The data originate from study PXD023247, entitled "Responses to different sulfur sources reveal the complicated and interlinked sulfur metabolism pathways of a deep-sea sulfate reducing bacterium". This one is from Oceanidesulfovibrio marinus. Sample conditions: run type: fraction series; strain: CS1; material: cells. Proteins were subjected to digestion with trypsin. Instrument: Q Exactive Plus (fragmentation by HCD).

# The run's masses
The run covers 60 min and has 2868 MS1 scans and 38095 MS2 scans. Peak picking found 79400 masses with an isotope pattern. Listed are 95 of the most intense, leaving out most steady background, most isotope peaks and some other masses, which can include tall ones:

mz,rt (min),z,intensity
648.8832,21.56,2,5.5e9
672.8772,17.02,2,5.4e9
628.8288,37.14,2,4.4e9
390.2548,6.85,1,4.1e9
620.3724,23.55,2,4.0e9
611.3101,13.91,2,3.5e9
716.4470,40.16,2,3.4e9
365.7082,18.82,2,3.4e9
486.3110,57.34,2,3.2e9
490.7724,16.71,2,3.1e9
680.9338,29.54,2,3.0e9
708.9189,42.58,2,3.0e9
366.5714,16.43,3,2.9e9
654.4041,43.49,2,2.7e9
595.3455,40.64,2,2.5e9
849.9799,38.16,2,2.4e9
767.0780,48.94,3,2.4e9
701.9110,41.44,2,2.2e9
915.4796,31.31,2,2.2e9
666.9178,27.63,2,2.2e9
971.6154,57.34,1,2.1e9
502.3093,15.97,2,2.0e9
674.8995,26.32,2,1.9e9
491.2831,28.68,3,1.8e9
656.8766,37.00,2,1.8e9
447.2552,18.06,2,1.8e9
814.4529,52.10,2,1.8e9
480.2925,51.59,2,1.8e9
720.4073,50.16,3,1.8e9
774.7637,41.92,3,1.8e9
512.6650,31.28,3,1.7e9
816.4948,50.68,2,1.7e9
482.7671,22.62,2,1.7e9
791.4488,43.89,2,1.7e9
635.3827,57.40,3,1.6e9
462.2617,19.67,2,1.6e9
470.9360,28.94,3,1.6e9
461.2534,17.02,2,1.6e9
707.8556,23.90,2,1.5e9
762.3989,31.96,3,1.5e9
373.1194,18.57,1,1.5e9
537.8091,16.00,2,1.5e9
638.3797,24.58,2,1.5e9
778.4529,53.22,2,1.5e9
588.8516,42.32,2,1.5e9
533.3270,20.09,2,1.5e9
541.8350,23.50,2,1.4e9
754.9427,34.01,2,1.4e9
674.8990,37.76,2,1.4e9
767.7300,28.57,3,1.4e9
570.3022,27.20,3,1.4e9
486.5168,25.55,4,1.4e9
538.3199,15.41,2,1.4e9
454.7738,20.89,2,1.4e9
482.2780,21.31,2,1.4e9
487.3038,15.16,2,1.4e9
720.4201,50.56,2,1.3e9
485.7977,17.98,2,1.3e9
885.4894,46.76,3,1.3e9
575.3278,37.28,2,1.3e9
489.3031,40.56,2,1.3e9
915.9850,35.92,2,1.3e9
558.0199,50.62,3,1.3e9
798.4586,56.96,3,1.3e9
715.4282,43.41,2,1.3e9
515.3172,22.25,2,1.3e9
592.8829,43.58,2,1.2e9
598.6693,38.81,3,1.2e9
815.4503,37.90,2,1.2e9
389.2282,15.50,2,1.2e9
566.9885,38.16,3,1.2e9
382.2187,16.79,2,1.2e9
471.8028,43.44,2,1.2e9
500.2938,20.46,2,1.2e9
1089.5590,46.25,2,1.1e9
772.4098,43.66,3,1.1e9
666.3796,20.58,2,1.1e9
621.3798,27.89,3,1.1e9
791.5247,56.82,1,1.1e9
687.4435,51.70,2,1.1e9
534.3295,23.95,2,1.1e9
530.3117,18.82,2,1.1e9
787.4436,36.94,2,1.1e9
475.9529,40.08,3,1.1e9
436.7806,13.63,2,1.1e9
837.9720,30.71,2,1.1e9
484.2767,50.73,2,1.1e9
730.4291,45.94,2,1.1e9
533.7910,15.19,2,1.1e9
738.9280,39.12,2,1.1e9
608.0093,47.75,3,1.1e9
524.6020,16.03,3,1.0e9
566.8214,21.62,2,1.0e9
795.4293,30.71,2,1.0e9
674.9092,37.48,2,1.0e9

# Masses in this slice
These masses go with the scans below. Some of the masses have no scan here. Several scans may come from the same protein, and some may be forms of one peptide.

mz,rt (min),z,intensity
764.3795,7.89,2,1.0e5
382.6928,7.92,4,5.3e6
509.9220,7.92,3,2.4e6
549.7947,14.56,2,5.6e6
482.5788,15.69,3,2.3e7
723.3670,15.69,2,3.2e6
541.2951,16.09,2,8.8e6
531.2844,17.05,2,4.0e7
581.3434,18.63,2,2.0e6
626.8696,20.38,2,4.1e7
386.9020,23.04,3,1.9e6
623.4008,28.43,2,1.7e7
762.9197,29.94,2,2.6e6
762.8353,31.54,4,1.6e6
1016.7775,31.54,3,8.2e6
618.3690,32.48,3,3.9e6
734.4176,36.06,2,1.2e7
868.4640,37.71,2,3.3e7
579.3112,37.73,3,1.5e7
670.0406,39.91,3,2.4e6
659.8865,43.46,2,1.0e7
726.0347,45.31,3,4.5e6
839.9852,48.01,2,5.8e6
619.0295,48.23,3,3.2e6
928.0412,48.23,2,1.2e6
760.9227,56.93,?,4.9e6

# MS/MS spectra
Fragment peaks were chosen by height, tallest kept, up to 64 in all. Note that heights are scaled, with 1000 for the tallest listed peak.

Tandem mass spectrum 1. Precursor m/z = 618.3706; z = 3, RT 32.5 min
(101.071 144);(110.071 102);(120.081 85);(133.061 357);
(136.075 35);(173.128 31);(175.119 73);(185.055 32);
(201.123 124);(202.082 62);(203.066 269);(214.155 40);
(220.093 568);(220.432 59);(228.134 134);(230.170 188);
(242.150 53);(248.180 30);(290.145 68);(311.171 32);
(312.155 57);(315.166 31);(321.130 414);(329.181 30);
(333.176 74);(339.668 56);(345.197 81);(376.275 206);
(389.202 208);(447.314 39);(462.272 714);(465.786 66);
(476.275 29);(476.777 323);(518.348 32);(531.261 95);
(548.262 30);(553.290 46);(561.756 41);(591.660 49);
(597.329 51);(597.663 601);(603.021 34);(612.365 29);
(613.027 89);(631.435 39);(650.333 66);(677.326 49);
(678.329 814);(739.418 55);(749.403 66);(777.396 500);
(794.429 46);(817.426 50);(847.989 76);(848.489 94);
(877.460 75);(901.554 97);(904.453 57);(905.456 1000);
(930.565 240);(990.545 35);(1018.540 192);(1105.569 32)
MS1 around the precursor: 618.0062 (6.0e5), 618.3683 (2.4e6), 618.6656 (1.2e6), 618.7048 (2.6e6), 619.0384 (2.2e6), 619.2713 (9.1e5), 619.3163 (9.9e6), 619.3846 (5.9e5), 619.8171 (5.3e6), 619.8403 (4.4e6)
Sequence: no peptide assigned

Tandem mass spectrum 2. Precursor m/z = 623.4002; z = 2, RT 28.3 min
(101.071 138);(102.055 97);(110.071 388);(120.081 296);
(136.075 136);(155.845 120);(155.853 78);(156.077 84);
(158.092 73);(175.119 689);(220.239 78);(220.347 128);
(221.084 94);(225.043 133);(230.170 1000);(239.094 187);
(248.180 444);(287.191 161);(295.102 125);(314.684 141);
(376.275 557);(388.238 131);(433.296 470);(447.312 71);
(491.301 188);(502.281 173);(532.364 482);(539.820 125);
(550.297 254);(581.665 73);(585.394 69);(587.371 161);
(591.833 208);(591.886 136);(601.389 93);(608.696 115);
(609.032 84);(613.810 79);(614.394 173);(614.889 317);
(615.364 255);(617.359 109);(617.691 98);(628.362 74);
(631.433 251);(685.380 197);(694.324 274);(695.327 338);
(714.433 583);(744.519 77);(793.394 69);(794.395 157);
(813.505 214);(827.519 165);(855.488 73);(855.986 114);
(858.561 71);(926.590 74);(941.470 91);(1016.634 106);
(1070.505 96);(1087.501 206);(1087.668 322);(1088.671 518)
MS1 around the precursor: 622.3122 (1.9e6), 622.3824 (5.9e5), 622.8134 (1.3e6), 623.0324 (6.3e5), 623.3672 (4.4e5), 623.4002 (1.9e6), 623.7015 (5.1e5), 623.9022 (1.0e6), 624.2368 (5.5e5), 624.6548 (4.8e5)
Sequence: (tmt)-GTNLVVGK(tmt)
ID confidence: 0.99
Competing matches: none close
From: Translocation protein TolB (DQK91_09460, A0A6P1ZGY7)
Matched peaks: 230.170 cleaved tag | 287.191 b1 | 376.275 y1 | 388.238 b2 | 433.296 y2 | 502.281 b3 | 532.364 y3 | 587.371 a4 | 614.394 precursor-H2O 2+ | 614.889 precursor-NH3 2+ | 615.364 b4 | 631.433 y4 | 714.433 b5 | 744.519 y5 | 813.505 b6 | 858.561 y6

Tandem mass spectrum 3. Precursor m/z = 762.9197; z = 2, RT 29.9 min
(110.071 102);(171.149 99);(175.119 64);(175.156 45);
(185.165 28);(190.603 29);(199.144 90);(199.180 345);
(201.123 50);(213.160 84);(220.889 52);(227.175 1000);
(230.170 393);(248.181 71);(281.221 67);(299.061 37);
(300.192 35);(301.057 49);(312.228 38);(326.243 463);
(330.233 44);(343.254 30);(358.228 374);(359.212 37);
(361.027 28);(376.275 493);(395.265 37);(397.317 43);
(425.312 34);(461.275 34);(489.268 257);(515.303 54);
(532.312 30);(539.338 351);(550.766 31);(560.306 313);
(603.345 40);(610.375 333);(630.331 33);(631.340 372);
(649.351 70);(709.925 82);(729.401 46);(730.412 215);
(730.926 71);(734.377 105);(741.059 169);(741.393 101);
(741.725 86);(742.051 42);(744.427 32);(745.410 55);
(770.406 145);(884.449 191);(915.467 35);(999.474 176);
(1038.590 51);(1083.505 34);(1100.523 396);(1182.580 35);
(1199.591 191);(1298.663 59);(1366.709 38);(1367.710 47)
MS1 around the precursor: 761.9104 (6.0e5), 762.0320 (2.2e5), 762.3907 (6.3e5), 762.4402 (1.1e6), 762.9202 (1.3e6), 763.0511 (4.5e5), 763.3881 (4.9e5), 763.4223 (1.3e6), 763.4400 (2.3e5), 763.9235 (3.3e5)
Sequence: (tmt)-IGDVEGDAYK(tmt)
ID confidence: 0.99
Competing matches: none close
From: Chemotaxis protein (DQK91_04395, A0A6P1ZNM1)
Matched peaks: 230.170 cleaved tag | 343.254 b1 | 376.275 y1 | 515.303 b3 | 539.338 y2 | 610.375 y3 | 915.467 b7 | 1182.580 y9

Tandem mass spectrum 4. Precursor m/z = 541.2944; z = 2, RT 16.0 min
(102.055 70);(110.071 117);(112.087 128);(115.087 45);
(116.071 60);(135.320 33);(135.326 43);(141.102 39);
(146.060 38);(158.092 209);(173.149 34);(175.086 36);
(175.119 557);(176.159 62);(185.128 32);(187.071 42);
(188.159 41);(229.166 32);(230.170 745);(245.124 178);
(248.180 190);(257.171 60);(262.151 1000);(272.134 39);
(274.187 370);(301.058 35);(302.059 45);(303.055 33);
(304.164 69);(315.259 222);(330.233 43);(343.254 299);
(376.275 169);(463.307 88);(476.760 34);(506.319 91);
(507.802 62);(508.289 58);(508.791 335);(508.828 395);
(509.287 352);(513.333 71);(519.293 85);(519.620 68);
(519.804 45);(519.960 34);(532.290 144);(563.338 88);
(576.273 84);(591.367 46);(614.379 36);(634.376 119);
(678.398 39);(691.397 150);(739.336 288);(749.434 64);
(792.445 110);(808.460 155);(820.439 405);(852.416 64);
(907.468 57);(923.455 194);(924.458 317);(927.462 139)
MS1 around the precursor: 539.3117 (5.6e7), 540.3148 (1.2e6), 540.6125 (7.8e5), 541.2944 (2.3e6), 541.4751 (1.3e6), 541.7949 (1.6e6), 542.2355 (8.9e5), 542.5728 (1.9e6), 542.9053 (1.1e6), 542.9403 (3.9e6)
Sequence: (tmt)-IYGAGESR
ID confidence: 0.99
Competing matches: none close
From: Translocation protein TolB (DQK91_09460, A0A6P1ZGY7)
Matched peaks: 102.055 imm E | 112.087 imm R-NH3 | 158.092 y1-NH3 | 175.119 y1 | 187.071 internal GE | 230.170 cleaved tag | 245.124 y2-NH3 | 262.151 y2 | 315.259 a1 | 343.254 b1 | 506.319 b2 | 532.290 precursor-H2O 2+ | 563.338 b3 | 576.273 y6 | 634.376 b4 | 691.397 b5 | 739.336 y7 | 792.445 a6 | 820.439 b6 | 907.468 b7

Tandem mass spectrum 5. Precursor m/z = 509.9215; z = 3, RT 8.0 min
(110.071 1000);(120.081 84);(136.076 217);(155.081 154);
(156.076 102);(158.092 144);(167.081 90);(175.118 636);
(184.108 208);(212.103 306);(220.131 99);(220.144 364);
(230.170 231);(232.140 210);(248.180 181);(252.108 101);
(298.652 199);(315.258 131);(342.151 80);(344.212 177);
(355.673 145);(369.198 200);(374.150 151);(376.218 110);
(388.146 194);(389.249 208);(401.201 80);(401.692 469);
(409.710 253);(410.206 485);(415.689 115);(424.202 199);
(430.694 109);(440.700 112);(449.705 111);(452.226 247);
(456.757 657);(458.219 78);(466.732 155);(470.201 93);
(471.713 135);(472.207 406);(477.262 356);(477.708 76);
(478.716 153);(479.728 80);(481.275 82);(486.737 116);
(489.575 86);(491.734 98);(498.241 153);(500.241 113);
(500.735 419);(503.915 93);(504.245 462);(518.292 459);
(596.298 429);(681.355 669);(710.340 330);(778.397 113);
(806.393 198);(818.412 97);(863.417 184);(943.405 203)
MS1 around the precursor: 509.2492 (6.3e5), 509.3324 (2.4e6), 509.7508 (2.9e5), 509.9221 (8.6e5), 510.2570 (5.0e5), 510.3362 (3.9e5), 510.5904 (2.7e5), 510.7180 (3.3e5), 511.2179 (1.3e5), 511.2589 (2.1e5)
Sequence: (tmt)-NHDNHYETIR
ID confidence: 0.99
Competing matches: none close
From: Methyltransferase domain-containing protein (E8L03_05090, A0ABX6NCL6)
Matched peaks: 110.071 imm H | 136.076 imm Y | 158.092 y1-NH3 | 175.118 y1 | 230.170 cleaved tag | 252.108 internal NH | 298.652 b3 2+ | 344.212 b1 | 355.673 b4 2+ | 389.249 y3 | 401.201 y6-NH3 2+ | 409.710 y6 2+ | 415.689 b5-NH3 2+ | 424.202 b5 2+ | 458.219 y7-NH3 2+ | 466.732 y7 2+ | 481.275 b2 | 503.915 precursor-H2O 3+ | 504.245 precursor-NH3 3+ | 518.292 y4 | 596.298 b3 | 681.355 y5 | 710.340 b4 | 818.412 y6

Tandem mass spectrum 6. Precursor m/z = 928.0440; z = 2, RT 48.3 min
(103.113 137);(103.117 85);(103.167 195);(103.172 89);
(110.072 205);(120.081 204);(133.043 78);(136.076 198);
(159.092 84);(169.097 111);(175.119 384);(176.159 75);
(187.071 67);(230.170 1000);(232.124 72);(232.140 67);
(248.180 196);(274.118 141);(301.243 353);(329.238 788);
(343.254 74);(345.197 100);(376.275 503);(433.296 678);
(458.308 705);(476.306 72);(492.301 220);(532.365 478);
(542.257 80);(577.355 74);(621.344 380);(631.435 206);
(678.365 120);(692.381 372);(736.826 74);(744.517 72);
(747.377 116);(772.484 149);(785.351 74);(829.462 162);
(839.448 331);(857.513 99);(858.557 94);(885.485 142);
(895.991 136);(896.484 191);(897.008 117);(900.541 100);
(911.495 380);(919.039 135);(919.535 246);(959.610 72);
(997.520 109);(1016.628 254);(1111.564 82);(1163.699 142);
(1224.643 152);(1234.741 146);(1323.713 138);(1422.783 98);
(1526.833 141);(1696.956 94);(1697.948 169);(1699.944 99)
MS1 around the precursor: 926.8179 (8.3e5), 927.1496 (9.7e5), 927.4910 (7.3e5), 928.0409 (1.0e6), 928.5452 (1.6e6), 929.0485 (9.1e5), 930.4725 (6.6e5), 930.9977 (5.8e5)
Against scan 2, the neutral mass is about 609.29 Da heavier. Recurring here: scan 2's y1, y2, y3, y4, y5 and y6. Shifted by that mass: that scan's b2 to 997.520 (b7 here), b3 to 1111.564 (b8 here), b4 to 1224.643 (b9 here), b5 to 1323.713 (b10 here), b6 to 1422.783 (b11 here).
Sequence: (tmt)-VYEAFGTNLVVGK(tmt)
ID confidence: 0.99
Competing matches: none close
From: Translocation protein TolB (DQK91_09460, A0A6P1ZGY7)
Matched peaks: 120.081 imm F | 136.076 imm Y | 230.170 cleaved tag | 301.243 a1 | 329.238 b1 | 376.275 y1 | 433.296 y2 | 492.301 b2 | 532.365 y3 | 621.344 b3 | 631.435 y4 | 692.381 b4 | 744.517 y5 | 839.448 b5 | 858.557 y6 | 919.039 precursor-H2O 2+ | 919.535 precursor-H2O 2+ isotope | 959.610 y7 | 997.520 b7 | 1016.628 y8 | 1111.564 b8 | 1163.699 y9 | 1224.643 b9 | 1234.741 y10 | 1323.713 b10 | 1422.783 b11 | 1526.833 y12

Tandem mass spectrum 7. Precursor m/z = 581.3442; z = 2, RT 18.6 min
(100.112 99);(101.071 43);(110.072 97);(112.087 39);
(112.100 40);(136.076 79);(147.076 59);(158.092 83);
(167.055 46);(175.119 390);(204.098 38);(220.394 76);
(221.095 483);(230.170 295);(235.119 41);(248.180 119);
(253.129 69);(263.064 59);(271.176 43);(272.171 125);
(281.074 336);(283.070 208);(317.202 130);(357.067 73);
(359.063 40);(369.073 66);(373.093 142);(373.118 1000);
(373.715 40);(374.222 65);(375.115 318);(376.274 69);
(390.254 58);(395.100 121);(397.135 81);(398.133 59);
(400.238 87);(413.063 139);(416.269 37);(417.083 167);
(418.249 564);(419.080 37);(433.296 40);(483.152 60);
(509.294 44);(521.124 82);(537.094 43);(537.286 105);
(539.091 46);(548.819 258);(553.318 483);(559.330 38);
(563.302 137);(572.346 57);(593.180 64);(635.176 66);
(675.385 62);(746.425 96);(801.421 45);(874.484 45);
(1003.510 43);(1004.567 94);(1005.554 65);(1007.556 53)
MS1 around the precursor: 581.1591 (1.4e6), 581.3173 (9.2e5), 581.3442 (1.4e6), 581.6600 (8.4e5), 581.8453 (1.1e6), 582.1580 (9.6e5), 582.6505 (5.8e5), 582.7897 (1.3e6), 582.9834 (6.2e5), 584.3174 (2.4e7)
Sequence: (tmt)-SVTSAAQLR
ID confidence: 0.75
Competing matches: none close
From: Methyltransferase domain-containing protein (E8L03_05090, A0ABX6NCL6), if the peptide is right
Matched peaks: 101.071 imm Q | 112.087 imm R-NH3 | 158.092 y1-NH3 | 175.119 y1 | 230.170 cleaved tag | 271.176 y2-NH3 | 317.202 b1 | 373.715 y7 2+ | 416.269 b2 | 675.385 b5 | 746.425 b6 | 874.484 b7

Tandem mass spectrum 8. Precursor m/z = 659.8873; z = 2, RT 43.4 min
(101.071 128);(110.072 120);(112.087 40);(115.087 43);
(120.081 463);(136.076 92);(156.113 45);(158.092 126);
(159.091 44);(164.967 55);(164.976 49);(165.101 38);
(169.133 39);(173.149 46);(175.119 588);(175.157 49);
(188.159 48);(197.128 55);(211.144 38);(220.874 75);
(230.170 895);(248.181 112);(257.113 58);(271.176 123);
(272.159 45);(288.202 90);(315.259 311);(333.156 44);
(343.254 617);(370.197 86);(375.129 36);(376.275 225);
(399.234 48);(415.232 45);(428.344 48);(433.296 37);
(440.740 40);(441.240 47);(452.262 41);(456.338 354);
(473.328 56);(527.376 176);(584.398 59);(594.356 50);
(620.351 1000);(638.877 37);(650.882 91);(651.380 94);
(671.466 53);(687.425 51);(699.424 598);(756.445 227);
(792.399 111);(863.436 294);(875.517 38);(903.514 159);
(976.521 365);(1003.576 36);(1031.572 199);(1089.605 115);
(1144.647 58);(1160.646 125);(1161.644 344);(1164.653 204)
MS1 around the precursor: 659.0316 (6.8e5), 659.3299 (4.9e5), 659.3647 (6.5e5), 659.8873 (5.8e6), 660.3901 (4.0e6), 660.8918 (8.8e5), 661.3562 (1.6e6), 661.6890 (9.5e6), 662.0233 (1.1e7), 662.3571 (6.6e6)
Sequence: (tmt)-LLAGDGFQIR
ID confidence: 0.99
Competing matches: none close
From: Methyltransferase domain-containing protein (E8L03_05090, A0ABX6NCL6)
Matched peaks: 101.071 imm Q | 112.087 imm R-NH3 | 120.081 imm F | 158.092 y1-NH3 | 175.119 y1 | 230.170 cleaved tag | 271.176 y2-NH3 | 288.202 y2 | 315.259 a1 | 333.156 internal GFQ | 343.254 b1 | 399.234 y3-NH3 | 428.344 a2 | 456.338 b2 | 527.376 b3 | 584.398 b4 | 620.351 y5 | 650.882 precursor-H2O 2+ | 651.380 precursor-NH3 2+ | 699.424 b5 | 756.445 b6 | 792.399 y7 | 863.436 y8 | 875.517 a7 | 903.514 b7 | 976.521 y9 | 1003.576 a8 | 1031.572 b8 | 1144.647 b9

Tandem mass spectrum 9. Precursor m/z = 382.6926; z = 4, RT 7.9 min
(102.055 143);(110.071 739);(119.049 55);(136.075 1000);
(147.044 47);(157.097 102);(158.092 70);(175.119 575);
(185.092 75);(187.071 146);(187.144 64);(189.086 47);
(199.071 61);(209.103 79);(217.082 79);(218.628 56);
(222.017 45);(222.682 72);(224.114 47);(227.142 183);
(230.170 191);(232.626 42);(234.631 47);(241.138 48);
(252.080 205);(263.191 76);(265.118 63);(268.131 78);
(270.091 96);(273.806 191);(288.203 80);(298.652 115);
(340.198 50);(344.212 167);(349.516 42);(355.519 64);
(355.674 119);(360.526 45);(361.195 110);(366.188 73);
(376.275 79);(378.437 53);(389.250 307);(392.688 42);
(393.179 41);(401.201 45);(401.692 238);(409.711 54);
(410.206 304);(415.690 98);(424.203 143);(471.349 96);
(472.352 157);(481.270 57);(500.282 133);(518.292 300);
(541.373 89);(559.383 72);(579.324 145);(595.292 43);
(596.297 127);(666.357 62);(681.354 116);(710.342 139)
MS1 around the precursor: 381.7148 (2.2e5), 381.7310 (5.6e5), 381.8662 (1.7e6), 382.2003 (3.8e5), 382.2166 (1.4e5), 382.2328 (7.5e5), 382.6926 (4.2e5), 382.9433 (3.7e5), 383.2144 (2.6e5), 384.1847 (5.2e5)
Same neutral mass as scan 5, in a different charge state and at about the same time. The peaks in common include that scan's b4, b4 2+, b5 2+, y1, y3, y4, y5 and y6 2+.
Sequence: (tmt)-NHDNHYETIR
ID confidence: 0.99
Competing matches: none close
From: Methyltransferase domain-containing protein (E8L03_05090, A0ABX6NCL6)
Matched peaks: 102.055 imm E | 110.071 imm H | 136.075 imm Y | 158.092 y1-NH3 | 175.119 y1 | 230.170 cleaved tag | 232.626 b2-NH3 2+ | 241.138 b2 2+ | 288.203 y2 | 298.652 b3 2+ | 344.212 b1 | 355.674 b4 2+ | 378.437 precursor-NH3 4+ | 389.250 y3 | 401.201 y6-NH3 2+ | 409.711 y6 2+ | 415.690 b5-NH3 2+ | 424.203 b5 2+ | 481.270 b2 | 500.282 y4-H2O | 518.292 y4 | 596.297 b3 | 681.354 y5 | 710.342 b4

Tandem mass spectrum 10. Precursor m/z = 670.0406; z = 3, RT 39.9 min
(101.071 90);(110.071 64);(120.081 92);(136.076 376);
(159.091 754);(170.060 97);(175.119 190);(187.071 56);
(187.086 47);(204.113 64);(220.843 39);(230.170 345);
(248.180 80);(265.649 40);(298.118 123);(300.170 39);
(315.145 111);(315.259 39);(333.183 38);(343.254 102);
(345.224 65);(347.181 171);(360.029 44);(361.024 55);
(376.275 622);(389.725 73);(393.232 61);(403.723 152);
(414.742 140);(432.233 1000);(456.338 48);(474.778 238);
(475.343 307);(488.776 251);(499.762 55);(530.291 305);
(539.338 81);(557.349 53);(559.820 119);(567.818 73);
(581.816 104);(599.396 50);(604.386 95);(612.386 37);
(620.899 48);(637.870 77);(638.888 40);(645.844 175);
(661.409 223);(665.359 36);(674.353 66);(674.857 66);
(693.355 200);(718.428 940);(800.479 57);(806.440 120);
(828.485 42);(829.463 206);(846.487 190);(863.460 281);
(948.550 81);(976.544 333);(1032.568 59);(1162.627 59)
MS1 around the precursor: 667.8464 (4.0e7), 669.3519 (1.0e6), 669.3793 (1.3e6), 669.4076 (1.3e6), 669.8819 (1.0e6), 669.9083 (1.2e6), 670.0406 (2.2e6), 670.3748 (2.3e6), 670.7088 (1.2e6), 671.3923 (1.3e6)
Sequence: (tmt)-YHYLGLWQGGEVK(tmt)
ID confidence: 0.99
Competing matches: none close
From: Translocation protein TolB (DQK91_09460, A0A6P1ZGY7)
Matched peaks: 101.071 imm Q | 110.071 imm H | 136.076 imm Y | 159.091 imm W | 187.071 internal GE | 230.170 cleaved tag | 265.649 b2 2+ | 300.170 internal LW | 315.145 internal WQ | 347.181 b3 2+ | 376.275 y1 | 393.232 b1 | 403.723 b4 2+ | 414.742 y6-H2O 2+ | 432.233 b5 2+ | 475.343 y2 | 488.776 b6 2+ | 530.291 b2 | 581.816 b7 2+ | 604.386 y3 | 645.844 b8 2+ | 661.409 y4 | 665.359 a3 | 674.353 b9 2+ | 674.857 b9 2+ isotope | 693.355 b3 | 718.428 y5 | 806.440 b4 | 829.463 y6-NH3 | 846.487 y6 | 863.460 b5 | 948.550 a6 | 976.544 b6 | 1032.568 y7 | 1162.627 b7

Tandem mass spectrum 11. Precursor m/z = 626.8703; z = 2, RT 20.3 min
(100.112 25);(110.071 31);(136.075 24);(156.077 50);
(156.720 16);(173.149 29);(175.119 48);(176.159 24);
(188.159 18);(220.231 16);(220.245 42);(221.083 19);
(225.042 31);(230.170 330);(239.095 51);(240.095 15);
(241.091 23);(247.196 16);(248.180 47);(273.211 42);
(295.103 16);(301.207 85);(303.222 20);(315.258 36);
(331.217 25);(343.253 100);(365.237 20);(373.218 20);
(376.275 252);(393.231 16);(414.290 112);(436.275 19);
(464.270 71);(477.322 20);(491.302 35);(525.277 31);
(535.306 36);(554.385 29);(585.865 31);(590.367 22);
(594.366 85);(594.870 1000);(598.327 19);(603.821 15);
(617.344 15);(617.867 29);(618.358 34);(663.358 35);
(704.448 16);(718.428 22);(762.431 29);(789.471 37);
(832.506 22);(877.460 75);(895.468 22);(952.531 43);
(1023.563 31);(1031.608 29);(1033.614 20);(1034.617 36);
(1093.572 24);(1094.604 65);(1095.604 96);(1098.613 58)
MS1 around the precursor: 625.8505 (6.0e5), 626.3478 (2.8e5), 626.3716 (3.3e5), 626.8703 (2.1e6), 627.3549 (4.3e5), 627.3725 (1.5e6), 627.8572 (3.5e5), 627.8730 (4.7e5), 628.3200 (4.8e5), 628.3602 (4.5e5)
Sequence: (tmt)-AYAQVDK(tmt)
ID confidence: 0.99
Competing matches: none close
From: Translocation protein TolB (DQK91_09460, A0A6P1ZGY7)
Matched peaks: 136.075 imm Y | 230.170 cleaved tag | 273.211 a1 | 301.207 b1 | 376.275 y1 | 436.275 a2 | 464.270 b2 | 491.302 y2 | 535.306 b3 | 590.367 y3 | 617.867 precursor-H2O 2+ | 618.358 precursor-NH3 2+ | 663.358 b4 | 718.428 y4 | 762.431 b5 | 789.471 y5 | 877.460 b6 | 952.531 y6

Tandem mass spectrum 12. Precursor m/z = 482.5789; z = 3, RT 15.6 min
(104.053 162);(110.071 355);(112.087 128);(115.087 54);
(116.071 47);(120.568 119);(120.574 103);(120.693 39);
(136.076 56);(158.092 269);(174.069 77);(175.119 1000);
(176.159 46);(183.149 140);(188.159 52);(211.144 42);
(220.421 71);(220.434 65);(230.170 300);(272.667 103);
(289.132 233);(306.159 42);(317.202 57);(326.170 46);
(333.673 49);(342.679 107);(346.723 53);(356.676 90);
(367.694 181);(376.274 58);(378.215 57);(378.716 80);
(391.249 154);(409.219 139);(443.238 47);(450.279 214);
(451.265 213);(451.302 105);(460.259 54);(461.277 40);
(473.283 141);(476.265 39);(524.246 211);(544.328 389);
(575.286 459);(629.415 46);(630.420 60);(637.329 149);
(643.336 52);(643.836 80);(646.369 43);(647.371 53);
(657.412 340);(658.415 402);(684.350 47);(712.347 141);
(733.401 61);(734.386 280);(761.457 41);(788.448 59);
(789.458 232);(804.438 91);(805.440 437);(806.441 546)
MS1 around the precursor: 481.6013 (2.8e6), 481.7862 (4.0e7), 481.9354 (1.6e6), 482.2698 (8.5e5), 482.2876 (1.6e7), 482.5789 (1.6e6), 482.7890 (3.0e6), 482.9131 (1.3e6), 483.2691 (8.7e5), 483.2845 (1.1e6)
Sequence: (tmt)-TEDHPLDYAR
ID confidence: 0.99
Competing matches: none close
From: DNA ligase (DQK91_21210, A0A6P1ZC69)
Matched peaks: 110.071 imm H | 112.087 imm R-NH3 | 136.076 imm Y | 158.092 y1-NH3 | 175.119 y1 | 230.170 cleaved tag | 326.170 internal PLD | 356.676 b4 2+ | 367.694 y6 2+ | 409.219 y3 | 460.259 b2 | 524.246 y4 | 575.286 b3 | 637.329 y5 | 684.350 a4 | 712.347 b4 | 734.386 y6

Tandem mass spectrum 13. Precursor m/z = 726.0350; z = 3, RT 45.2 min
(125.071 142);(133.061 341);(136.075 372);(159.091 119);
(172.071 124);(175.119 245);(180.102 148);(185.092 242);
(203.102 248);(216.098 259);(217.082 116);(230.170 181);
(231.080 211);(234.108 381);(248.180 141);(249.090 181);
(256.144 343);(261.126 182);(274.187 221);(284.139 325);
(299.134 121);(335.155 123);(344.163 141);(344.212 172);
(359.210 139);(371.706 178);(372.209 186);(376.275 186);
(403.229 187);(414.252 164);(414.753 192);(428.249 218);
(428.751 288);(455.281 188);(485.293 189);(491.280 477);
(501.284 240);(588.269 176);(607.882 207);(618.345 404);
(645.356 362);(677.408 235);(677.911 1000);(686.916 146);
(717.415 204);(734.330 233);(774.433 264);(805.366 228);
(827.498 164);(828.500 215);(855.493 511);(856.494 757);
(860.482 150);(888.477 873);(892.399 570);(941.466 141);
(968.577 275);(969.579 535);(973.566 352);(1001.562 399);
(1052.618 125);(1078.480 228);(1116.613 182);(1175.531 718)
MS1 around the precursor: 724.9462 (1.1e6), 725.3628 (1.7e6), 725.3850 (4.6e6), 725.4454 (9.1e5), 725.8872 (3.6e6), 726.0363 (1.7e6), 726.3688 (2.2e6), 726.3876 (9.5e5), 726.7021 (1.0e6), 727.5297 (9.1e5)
Sequence: unidentified

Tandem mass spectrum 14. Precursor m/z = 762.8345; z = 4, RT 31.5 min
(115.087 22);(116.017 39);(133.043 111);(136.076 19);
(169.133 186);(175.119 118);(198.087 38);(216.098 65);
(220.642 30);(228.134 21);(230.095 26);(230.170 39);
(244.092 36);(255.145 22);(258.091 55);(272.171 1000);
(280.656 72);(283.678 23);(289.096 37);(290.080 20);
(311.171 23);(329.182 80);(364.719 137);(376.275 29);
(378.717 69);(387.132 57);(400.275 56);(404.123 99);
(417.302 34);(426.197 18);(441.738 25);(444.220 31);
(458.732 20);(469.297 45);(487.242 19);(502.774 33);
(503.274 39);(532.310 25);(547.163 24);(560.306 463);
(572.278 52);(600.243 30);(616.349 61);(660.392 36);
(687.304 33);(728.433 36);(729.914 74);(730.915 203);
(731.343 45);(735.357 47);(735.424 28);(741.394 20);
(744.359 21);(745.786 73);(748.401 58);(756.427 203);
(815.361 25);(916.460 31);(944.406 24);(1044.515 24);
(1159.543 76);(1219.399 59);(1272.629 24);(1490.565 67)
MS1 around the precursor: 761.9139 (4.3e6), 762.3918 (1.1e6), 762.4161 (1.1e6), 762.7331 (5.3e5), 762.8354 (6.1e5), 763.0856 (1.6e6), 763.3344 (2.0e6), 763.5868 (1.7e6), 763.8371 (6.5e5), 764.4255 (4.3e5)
Sequence: (tmt)-GLC(cam)PVC(cam)GADLNTAPC(cam)EC(cam)EQDQGDPR
ID confidence: 0.99
Competing matches: none close
From: DUF177 domain-containing protein (DQK91_14880, A0A6P1ZDN3)
Matched peaks: 133.043 imm C(cam) | 175.119 y1 | 198.087 internal NT-H2O | 216.098 internal NT | 228.134 internal LN | 230.095 internal C(cam)P-CO | 230.170 cleaved tag | 244.092 internal QD | 255.145 y2-NH3 | 258.091 internal C(cam)P | 272.171 y2 | 289.096 internal C(cam)GA | 290.080 internal C(cam)E | 311.171 internal LNT-H2O | 329.182 internal LNT | 387.132 internal PC(cam)E | 400.275 b2 | 404.123 internal C(cam)GAD | 444.220 y4 | 532.310 a3 | 547.163 internal PC(cam)EC(cam) | 560.306 b3 | 572.278 y5 | 600.243 internal PVC(cam)GAD | 687.304 y6 | 728.433 a5 | 745.786 y12 2+ | 756.427 b5 | 815.361 y7 | 916.460 b6 | 944.406 y8 | 1044.515 b8 | 1159.543 b9 | 1272.629 b10 | 1490.565 y12

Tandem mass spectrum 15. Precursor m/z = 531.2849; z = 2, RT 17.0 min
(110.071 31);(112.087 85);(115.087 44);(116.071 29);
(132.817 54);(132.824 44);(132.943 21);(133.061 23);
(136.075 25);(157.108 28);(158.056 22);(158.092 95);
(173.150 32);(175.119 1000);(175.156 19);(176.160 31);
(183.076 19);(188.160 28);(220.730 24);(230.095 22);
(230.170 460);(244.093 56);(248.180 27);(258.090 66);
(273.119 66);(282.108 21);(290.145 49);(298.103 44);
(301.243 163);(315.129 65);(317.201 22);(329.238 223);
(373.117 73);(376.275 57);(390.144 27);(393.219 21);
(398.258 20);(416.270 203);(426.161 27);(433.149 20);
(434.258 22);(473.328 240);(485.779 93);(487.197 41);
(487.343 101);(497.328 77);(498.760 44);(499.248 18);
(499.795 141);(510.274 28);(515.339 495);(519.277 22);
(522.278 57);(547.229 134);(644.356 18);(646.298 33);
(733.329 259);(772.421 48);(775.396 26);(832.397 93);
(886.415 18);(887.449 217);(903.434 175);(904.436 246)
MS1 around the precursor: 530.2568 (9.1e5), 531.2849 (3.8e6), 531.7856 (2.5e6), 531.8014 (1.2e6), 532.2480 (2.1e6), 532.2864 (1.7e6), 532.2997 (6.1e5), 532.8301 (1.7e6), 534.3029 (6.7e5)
Sequence: (tmt)-VSVPC(cam)DR
ID confidence: 0.99
Competing matches: none close
From: DUF177 domain-containing protein (DQK91_14880, A0A6P1ZDN3)
Matched peaks: 112.087 imm R-NH3 | 157.108 y1-H2O | 158.092 y1-NH3 | 175.119 y1 | 230.095 internal PC(cam)-CO | 230.170 cleaved tag | 258.090 internal PC(cam) | 273.119 y2-NH3 | 290.145 y2 | 301.243 a1 | 329.238 b1 | 373.117 internal PC(cam)D | 398.258 b2-H2O | 416.270 b2 | 433.149 y3-NH3 | 487.343 a3 | 497.328 b3-H2O | 515.339 b3 | 522.278 precursor-H2O 2+ | 547.229 y4 | 646.298 y5 | 733.329 y6 | 772.421 b5 | 887.449 b6

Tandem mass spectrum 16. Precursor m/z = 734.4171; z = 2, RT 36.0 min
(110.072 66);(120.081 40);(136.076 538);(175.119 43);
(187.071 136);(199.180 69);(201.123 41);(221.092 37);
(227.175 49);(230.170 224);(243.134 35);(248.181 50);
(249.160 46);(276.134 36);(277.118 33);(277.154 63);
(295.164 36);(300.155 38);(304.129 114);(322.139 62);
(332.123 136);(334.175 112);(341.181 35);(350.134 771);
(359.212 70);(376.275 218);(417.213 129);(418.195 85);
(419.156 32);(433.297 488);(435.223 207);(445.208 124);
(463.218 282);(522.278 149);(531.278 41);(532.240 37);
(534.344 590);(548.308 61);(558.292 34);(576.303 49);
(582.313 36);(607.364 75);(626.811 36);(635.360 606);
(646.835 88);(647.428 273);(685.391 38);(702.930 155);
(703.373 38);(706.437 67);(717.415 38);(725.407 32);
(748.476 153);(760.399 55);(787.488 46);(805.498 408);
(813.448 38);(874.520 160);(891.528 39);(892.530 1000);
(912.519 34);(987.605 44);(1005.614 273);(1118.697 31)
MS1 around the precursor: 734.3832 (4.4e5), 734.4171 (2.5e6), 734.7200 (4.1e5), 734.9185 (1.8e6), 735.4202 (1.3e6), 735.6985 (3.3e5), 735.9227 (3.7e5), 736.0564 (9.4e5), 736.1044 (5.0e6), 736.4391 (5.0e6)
Sequence: EGYLISGTLTGK(tmt)
ID confidence: 0.99
Competing matches: none close
From: DUF177 domain-containing protein (DQK91_14880, A0A6P1ZDN3)
Matched peaks: 136.076 imm Y | 187.071 b2 | 199.180 internal LI-CO | 201.123 internal IS | 221.092 internal GY | 227.175 internal LI | 230.170 cleaved tag | 249.160 internal YL-CO | 277.154 internal YL | 322.139 a3 | 332.123 b3-H2O | 334.175 internal GYL | 350.134 b3 | 376.275 y1 | 433.297 y2 | 435.223 a4 | 445.208 b4-H2O | 463.218 b4 | 534.344 y3 | 548.308 a5 | 558.292 b5-H2O | 576.303 b5 | 647.428 y4 | 725.407 precursor-H2O 2+ | 748.476 y5 | 787.488 y6-H2O | 805.498 y6 | 874.520 y7-H2O | 892.530 y7 | 987.605 y8-H2O | 1005.614 y8 | 1118.697 y9

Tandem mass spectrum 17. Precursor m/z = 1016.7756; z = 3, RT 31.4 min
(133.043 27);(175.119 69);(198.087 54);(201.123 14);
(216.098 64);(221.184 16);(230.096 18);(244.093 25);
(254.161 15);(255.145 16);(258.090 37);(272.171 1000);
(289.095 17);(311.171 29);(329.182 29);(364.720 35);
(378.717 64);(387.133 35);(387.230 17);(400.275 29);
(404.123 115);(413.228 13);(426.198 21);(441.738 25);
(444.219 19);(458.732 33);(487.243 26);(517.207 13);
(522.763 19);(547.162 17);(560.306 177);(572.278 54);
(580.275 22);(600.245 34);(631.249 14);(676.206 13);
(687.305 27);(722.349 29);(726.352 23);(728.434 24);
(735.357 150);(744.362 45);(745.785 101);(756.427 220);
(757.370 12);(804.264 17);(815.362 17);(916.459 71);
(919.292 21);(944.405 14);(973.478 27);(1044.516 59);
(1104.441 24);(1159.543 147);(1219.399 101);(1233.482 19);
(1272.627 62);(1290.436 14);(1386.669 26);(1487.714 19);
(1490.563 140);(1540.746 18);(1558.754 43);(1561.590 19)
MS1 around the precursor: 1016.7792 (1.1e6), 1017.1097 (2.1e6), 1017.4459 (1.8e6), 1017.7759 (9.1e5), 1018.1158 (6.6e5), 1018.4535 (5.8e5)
Same neutral mass as scan 14, in a different charge state and at about the same time. Recurring here: scan 14's y2, y4, y5, y6, y7, y8, y12 and y12 2+.
Sequence: (tmt)-GLC(cam)PVC(cam)GADLNTAPC(cam)EC(cam)EQDQGDPR
ID confidence: 0.99
Competing matches: none close
From: DUF177 domain-containing protein (DQK91_14880, A0A6P1ZDN3)
Matched peaks: 133.043 imm C(cam) | 175.119 y1 | 198.087 internal NT-H2O | 216.098 internal NT | 230.096 internal C(cam)P-CO | 244.093 internal QD | 254.161 y2-H2O | 255.145 y2-NH3 | 258.090 internal C(cam)P | 272.171 y2 | 289.095 internal C(cam)GA | 311.171 internal LNT-H2O | 329.182 internal LNT | 387.133 internal PC(cam)E | 400.275 b2 | 404.123 internal C(cam)GAD | 444.219 y4 | 547.162 internal PC(cam)EC(cam) | 560.306 b3 | 572.278 y5 | 600.245 internal PVC(cam)GAD | 676.206 internal PC(cam)EC(cam)E | 687.305 y6 | 728.434 a5 | 745.785 y12 2+ | 756.427 b5 | 804.264 internal PC(cam)EC(cam)EQ | 815.362 y7 | 916.459 b6 | 944.405 y8 | 973.478 b7 | 1044.516 b8 | 1104.441 y9 | 1159.543 b9 | 1233.482 y10 | 1272.627 b10 | 1386.669 b11 | 1487.714 b12 | 1490.563 y12 | 1540.746 b13-H2O | 1558.754 b13 | 1561.590 y13

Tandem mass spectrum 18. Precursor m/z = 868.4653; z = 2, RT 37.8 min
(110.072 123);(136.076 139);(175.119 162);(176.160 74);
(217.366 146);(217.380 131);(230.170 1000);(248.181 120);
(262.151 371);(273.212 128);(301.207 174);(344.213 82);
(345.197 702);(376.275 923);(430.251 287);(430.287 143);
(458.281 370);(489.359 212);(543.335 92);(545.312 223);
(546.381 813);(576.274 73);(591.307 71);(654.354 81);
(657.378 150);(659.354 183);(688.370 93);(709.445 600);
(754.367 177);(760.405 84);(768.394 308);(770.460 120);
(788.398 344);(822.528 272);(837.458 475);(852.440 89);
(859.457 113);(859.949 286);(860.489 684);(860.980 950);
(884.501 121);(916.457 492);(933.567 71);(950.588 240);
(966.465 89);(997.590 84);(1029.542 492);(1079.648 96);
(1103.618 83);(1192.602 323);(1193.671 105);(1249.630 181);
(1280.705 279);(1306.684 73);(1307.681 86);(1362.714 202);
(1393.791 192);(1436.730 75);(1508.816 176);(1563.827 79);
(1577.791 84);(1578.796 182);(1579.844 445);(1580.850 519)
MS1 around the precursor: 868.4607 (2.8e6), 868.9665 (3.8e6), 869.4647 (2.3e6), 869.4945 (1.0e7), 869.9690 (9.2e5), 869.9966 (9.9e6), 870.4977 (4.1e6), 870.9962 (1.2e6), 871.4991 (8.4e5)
Against scan 4, this peptide measures about 654.34 Da heavier. Recurring here: that scan's y1, y2 and y6. Moved by the same mass: that scan's b1 to 997.590 (b7 here).
Sequence: (tmt)-AELNINIYGAGESR
ID confidence: 0.99
Competing matches: none close
From: Translocation protein TolB (DQK91_09460, A0A6P1ZGY7)
Matched peaks: 136.076 imm Y | 175.119 y1 | 230.170 cleaved tag | 262.151 y2 | 273.212 a1 | 301.207 b1 | 430.251 b2 | 543.335 b3 | 576.274 y6 | 657.378 b4 | 770.460 b5 | 859.457 precursor-H2O 2+ | 859.949 precursor-NH3 2+ | 884.501 b6 | 966.465 y9 | 997.590 b7 | 1306.684 y12 | 1307.681 y12 isotope

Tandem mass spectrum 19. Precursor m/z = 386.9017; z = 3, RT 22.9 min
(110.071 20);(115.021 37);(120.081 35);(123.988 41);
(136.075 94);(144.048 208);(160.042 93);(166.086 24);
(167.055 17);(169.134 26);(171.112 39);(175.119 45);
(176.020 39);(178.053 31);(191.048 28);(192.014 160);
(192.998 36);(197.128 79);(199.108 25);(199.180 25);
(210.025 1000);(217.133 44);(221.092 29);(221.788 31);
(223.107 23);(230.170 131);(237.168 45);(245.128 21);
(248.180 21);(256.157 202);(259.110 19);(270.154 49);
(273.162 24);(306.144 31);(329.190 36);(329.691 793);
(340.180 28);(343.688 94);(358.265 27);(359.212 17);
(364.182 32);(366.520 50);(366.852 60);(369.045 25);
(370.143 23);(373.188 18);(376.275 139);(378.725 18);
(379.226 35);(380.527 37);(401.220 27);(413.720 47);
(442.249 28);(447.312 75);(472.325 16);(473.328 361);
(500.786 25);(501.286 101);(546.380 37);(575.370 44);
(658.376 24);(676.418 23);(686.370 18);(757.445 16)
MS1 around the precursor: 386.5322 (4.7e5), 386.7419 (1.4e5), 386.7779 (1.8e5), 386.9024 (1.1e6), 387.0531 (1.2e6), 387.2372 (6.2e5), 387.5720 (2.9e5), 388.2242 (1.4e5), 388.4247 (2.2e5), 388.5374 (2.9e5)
Sequence: no confident match

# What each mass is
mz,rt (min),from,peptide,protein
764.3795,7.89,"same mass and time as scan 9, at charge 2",(tmt)-NHDNHYETIR,Methyltransferase domain-containing protein (A0ABX6NCL6)
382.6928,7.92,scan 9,(tmt)-NHDNHYETIR,Methyltransferase domain-containing protein (A0ABX6NCL6)
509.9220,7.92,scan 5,(tmt)-NHDNHYETIR,Methyltransferase domain-containing protein (A0ABX6NCL6)
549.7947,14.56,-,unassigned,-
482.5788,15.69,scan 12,(tmt)-TEDHPLDYAR,DNA ligase (A0A6P1ZC69)
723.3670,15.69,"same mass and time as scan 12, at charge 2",(tmt)-TEDHPLDYAR,DNA ligase (A0A6P1ZC69)
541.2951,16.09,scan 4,(tmt)-IYGAGESR,Translocation protein TolB (A0A6P1ZGY7)
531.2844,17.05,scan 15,(tmt)-VSVPC(cam)DR,DUF177 domain-containing protein (A0A6P1ZDN3)
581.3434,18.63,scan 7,(tmt)-SVTSAAQLR (uncertain),"Methyltransferase domain-containing protein (A0ABX6NCL6), if the peptide is right"
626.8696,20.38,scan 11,(tmt)-AYAQVDK(tmt),Translocation protein TolB (A0A6P1ZGY7)
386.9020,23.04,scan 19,unassigned,-
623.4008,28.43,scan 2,(tmt)-GTNLVVGK(tmt),Translocation protein TolB (A0A6P1ZGY7)
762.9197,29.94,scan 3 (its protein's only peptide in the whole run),(tmt)-IGDVEGDAYK(tmt),Chemotaxis protein (A0A6P1ZNM1) (rests on one peptide)
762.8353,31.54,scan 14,(tmt)-GLC(cam)PVC(cam)GADLNTAPC(cam)EC(cam)EQDQGDPR,DUF177 domain-containing protein (A0A6P1ZDN3)
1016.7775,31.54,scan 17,(tmt)-GLC(cam)PVC(cam)GADLNTAPC(cam)EC(cam)EQDQGDPR,DUF177 domain-containing protein (A0A6P1ZDN3)
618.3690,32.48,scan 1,unassigned,-
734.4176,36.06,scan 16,EGYLISGTLTGK(tmt),DUF177 domain-containing protein (A0A6P1ZDN3)
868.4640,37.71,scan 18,(tmt)-AELNINIYGAGESR,Translocation protein TolB (A0A6P1ZGY7)
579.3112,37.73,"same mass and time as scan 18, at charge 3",(tmt)-AELNINIYGAGESR,Translocation protein TolB (A0A6P1ZGY7)
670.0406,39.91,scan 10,(tmt)-YHYLGLWQGGEVK(tmt),Translocation protein TolB (A0A6P1ZGY7)
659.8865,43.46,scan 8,(tmt)-LLAGDGFQIR,Methyltransferase domain-containing protein (A0ABX6NCL6)
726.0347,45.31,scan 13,unassigned,-
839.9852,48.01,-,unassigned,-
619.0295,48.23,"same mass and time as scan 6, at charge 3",(tmt)-VYEAFGTNLVVGK(tmt),Translocation protein TolB (A0A6P1ZGY7)
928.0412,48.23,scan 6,(tmt)-VYEAFGTNLVVGK(tmt),Translocation protein TolB (A0A6P1ZGY7)
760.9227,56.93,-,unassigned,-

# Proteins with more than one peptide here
- Scans 2, 4, 6, 10, 11 and 18: 6 peptides of Translocation protein TolB (DQK91_09460, A0A6P1ZGY7). These scans cover residues 15-28, 115-134 and 218-230 of its 423 residues.
- Scans 5, 8 and 9: 2 peptides of Methyltransferase domain-containing protein (E8L03_05090, A0ABX6NCL6). These scans cover residues 270-279 and 290-299 of its 307 residues. Scan 7 may belong here too.
- Scans 14, 15, 16 and 17: 3 peptides of DUF177 domain-containing protein (DQK91_14880, A0A6P1ZDN3). These scans cover residues 54-72 and 146-170 of its 182 residues.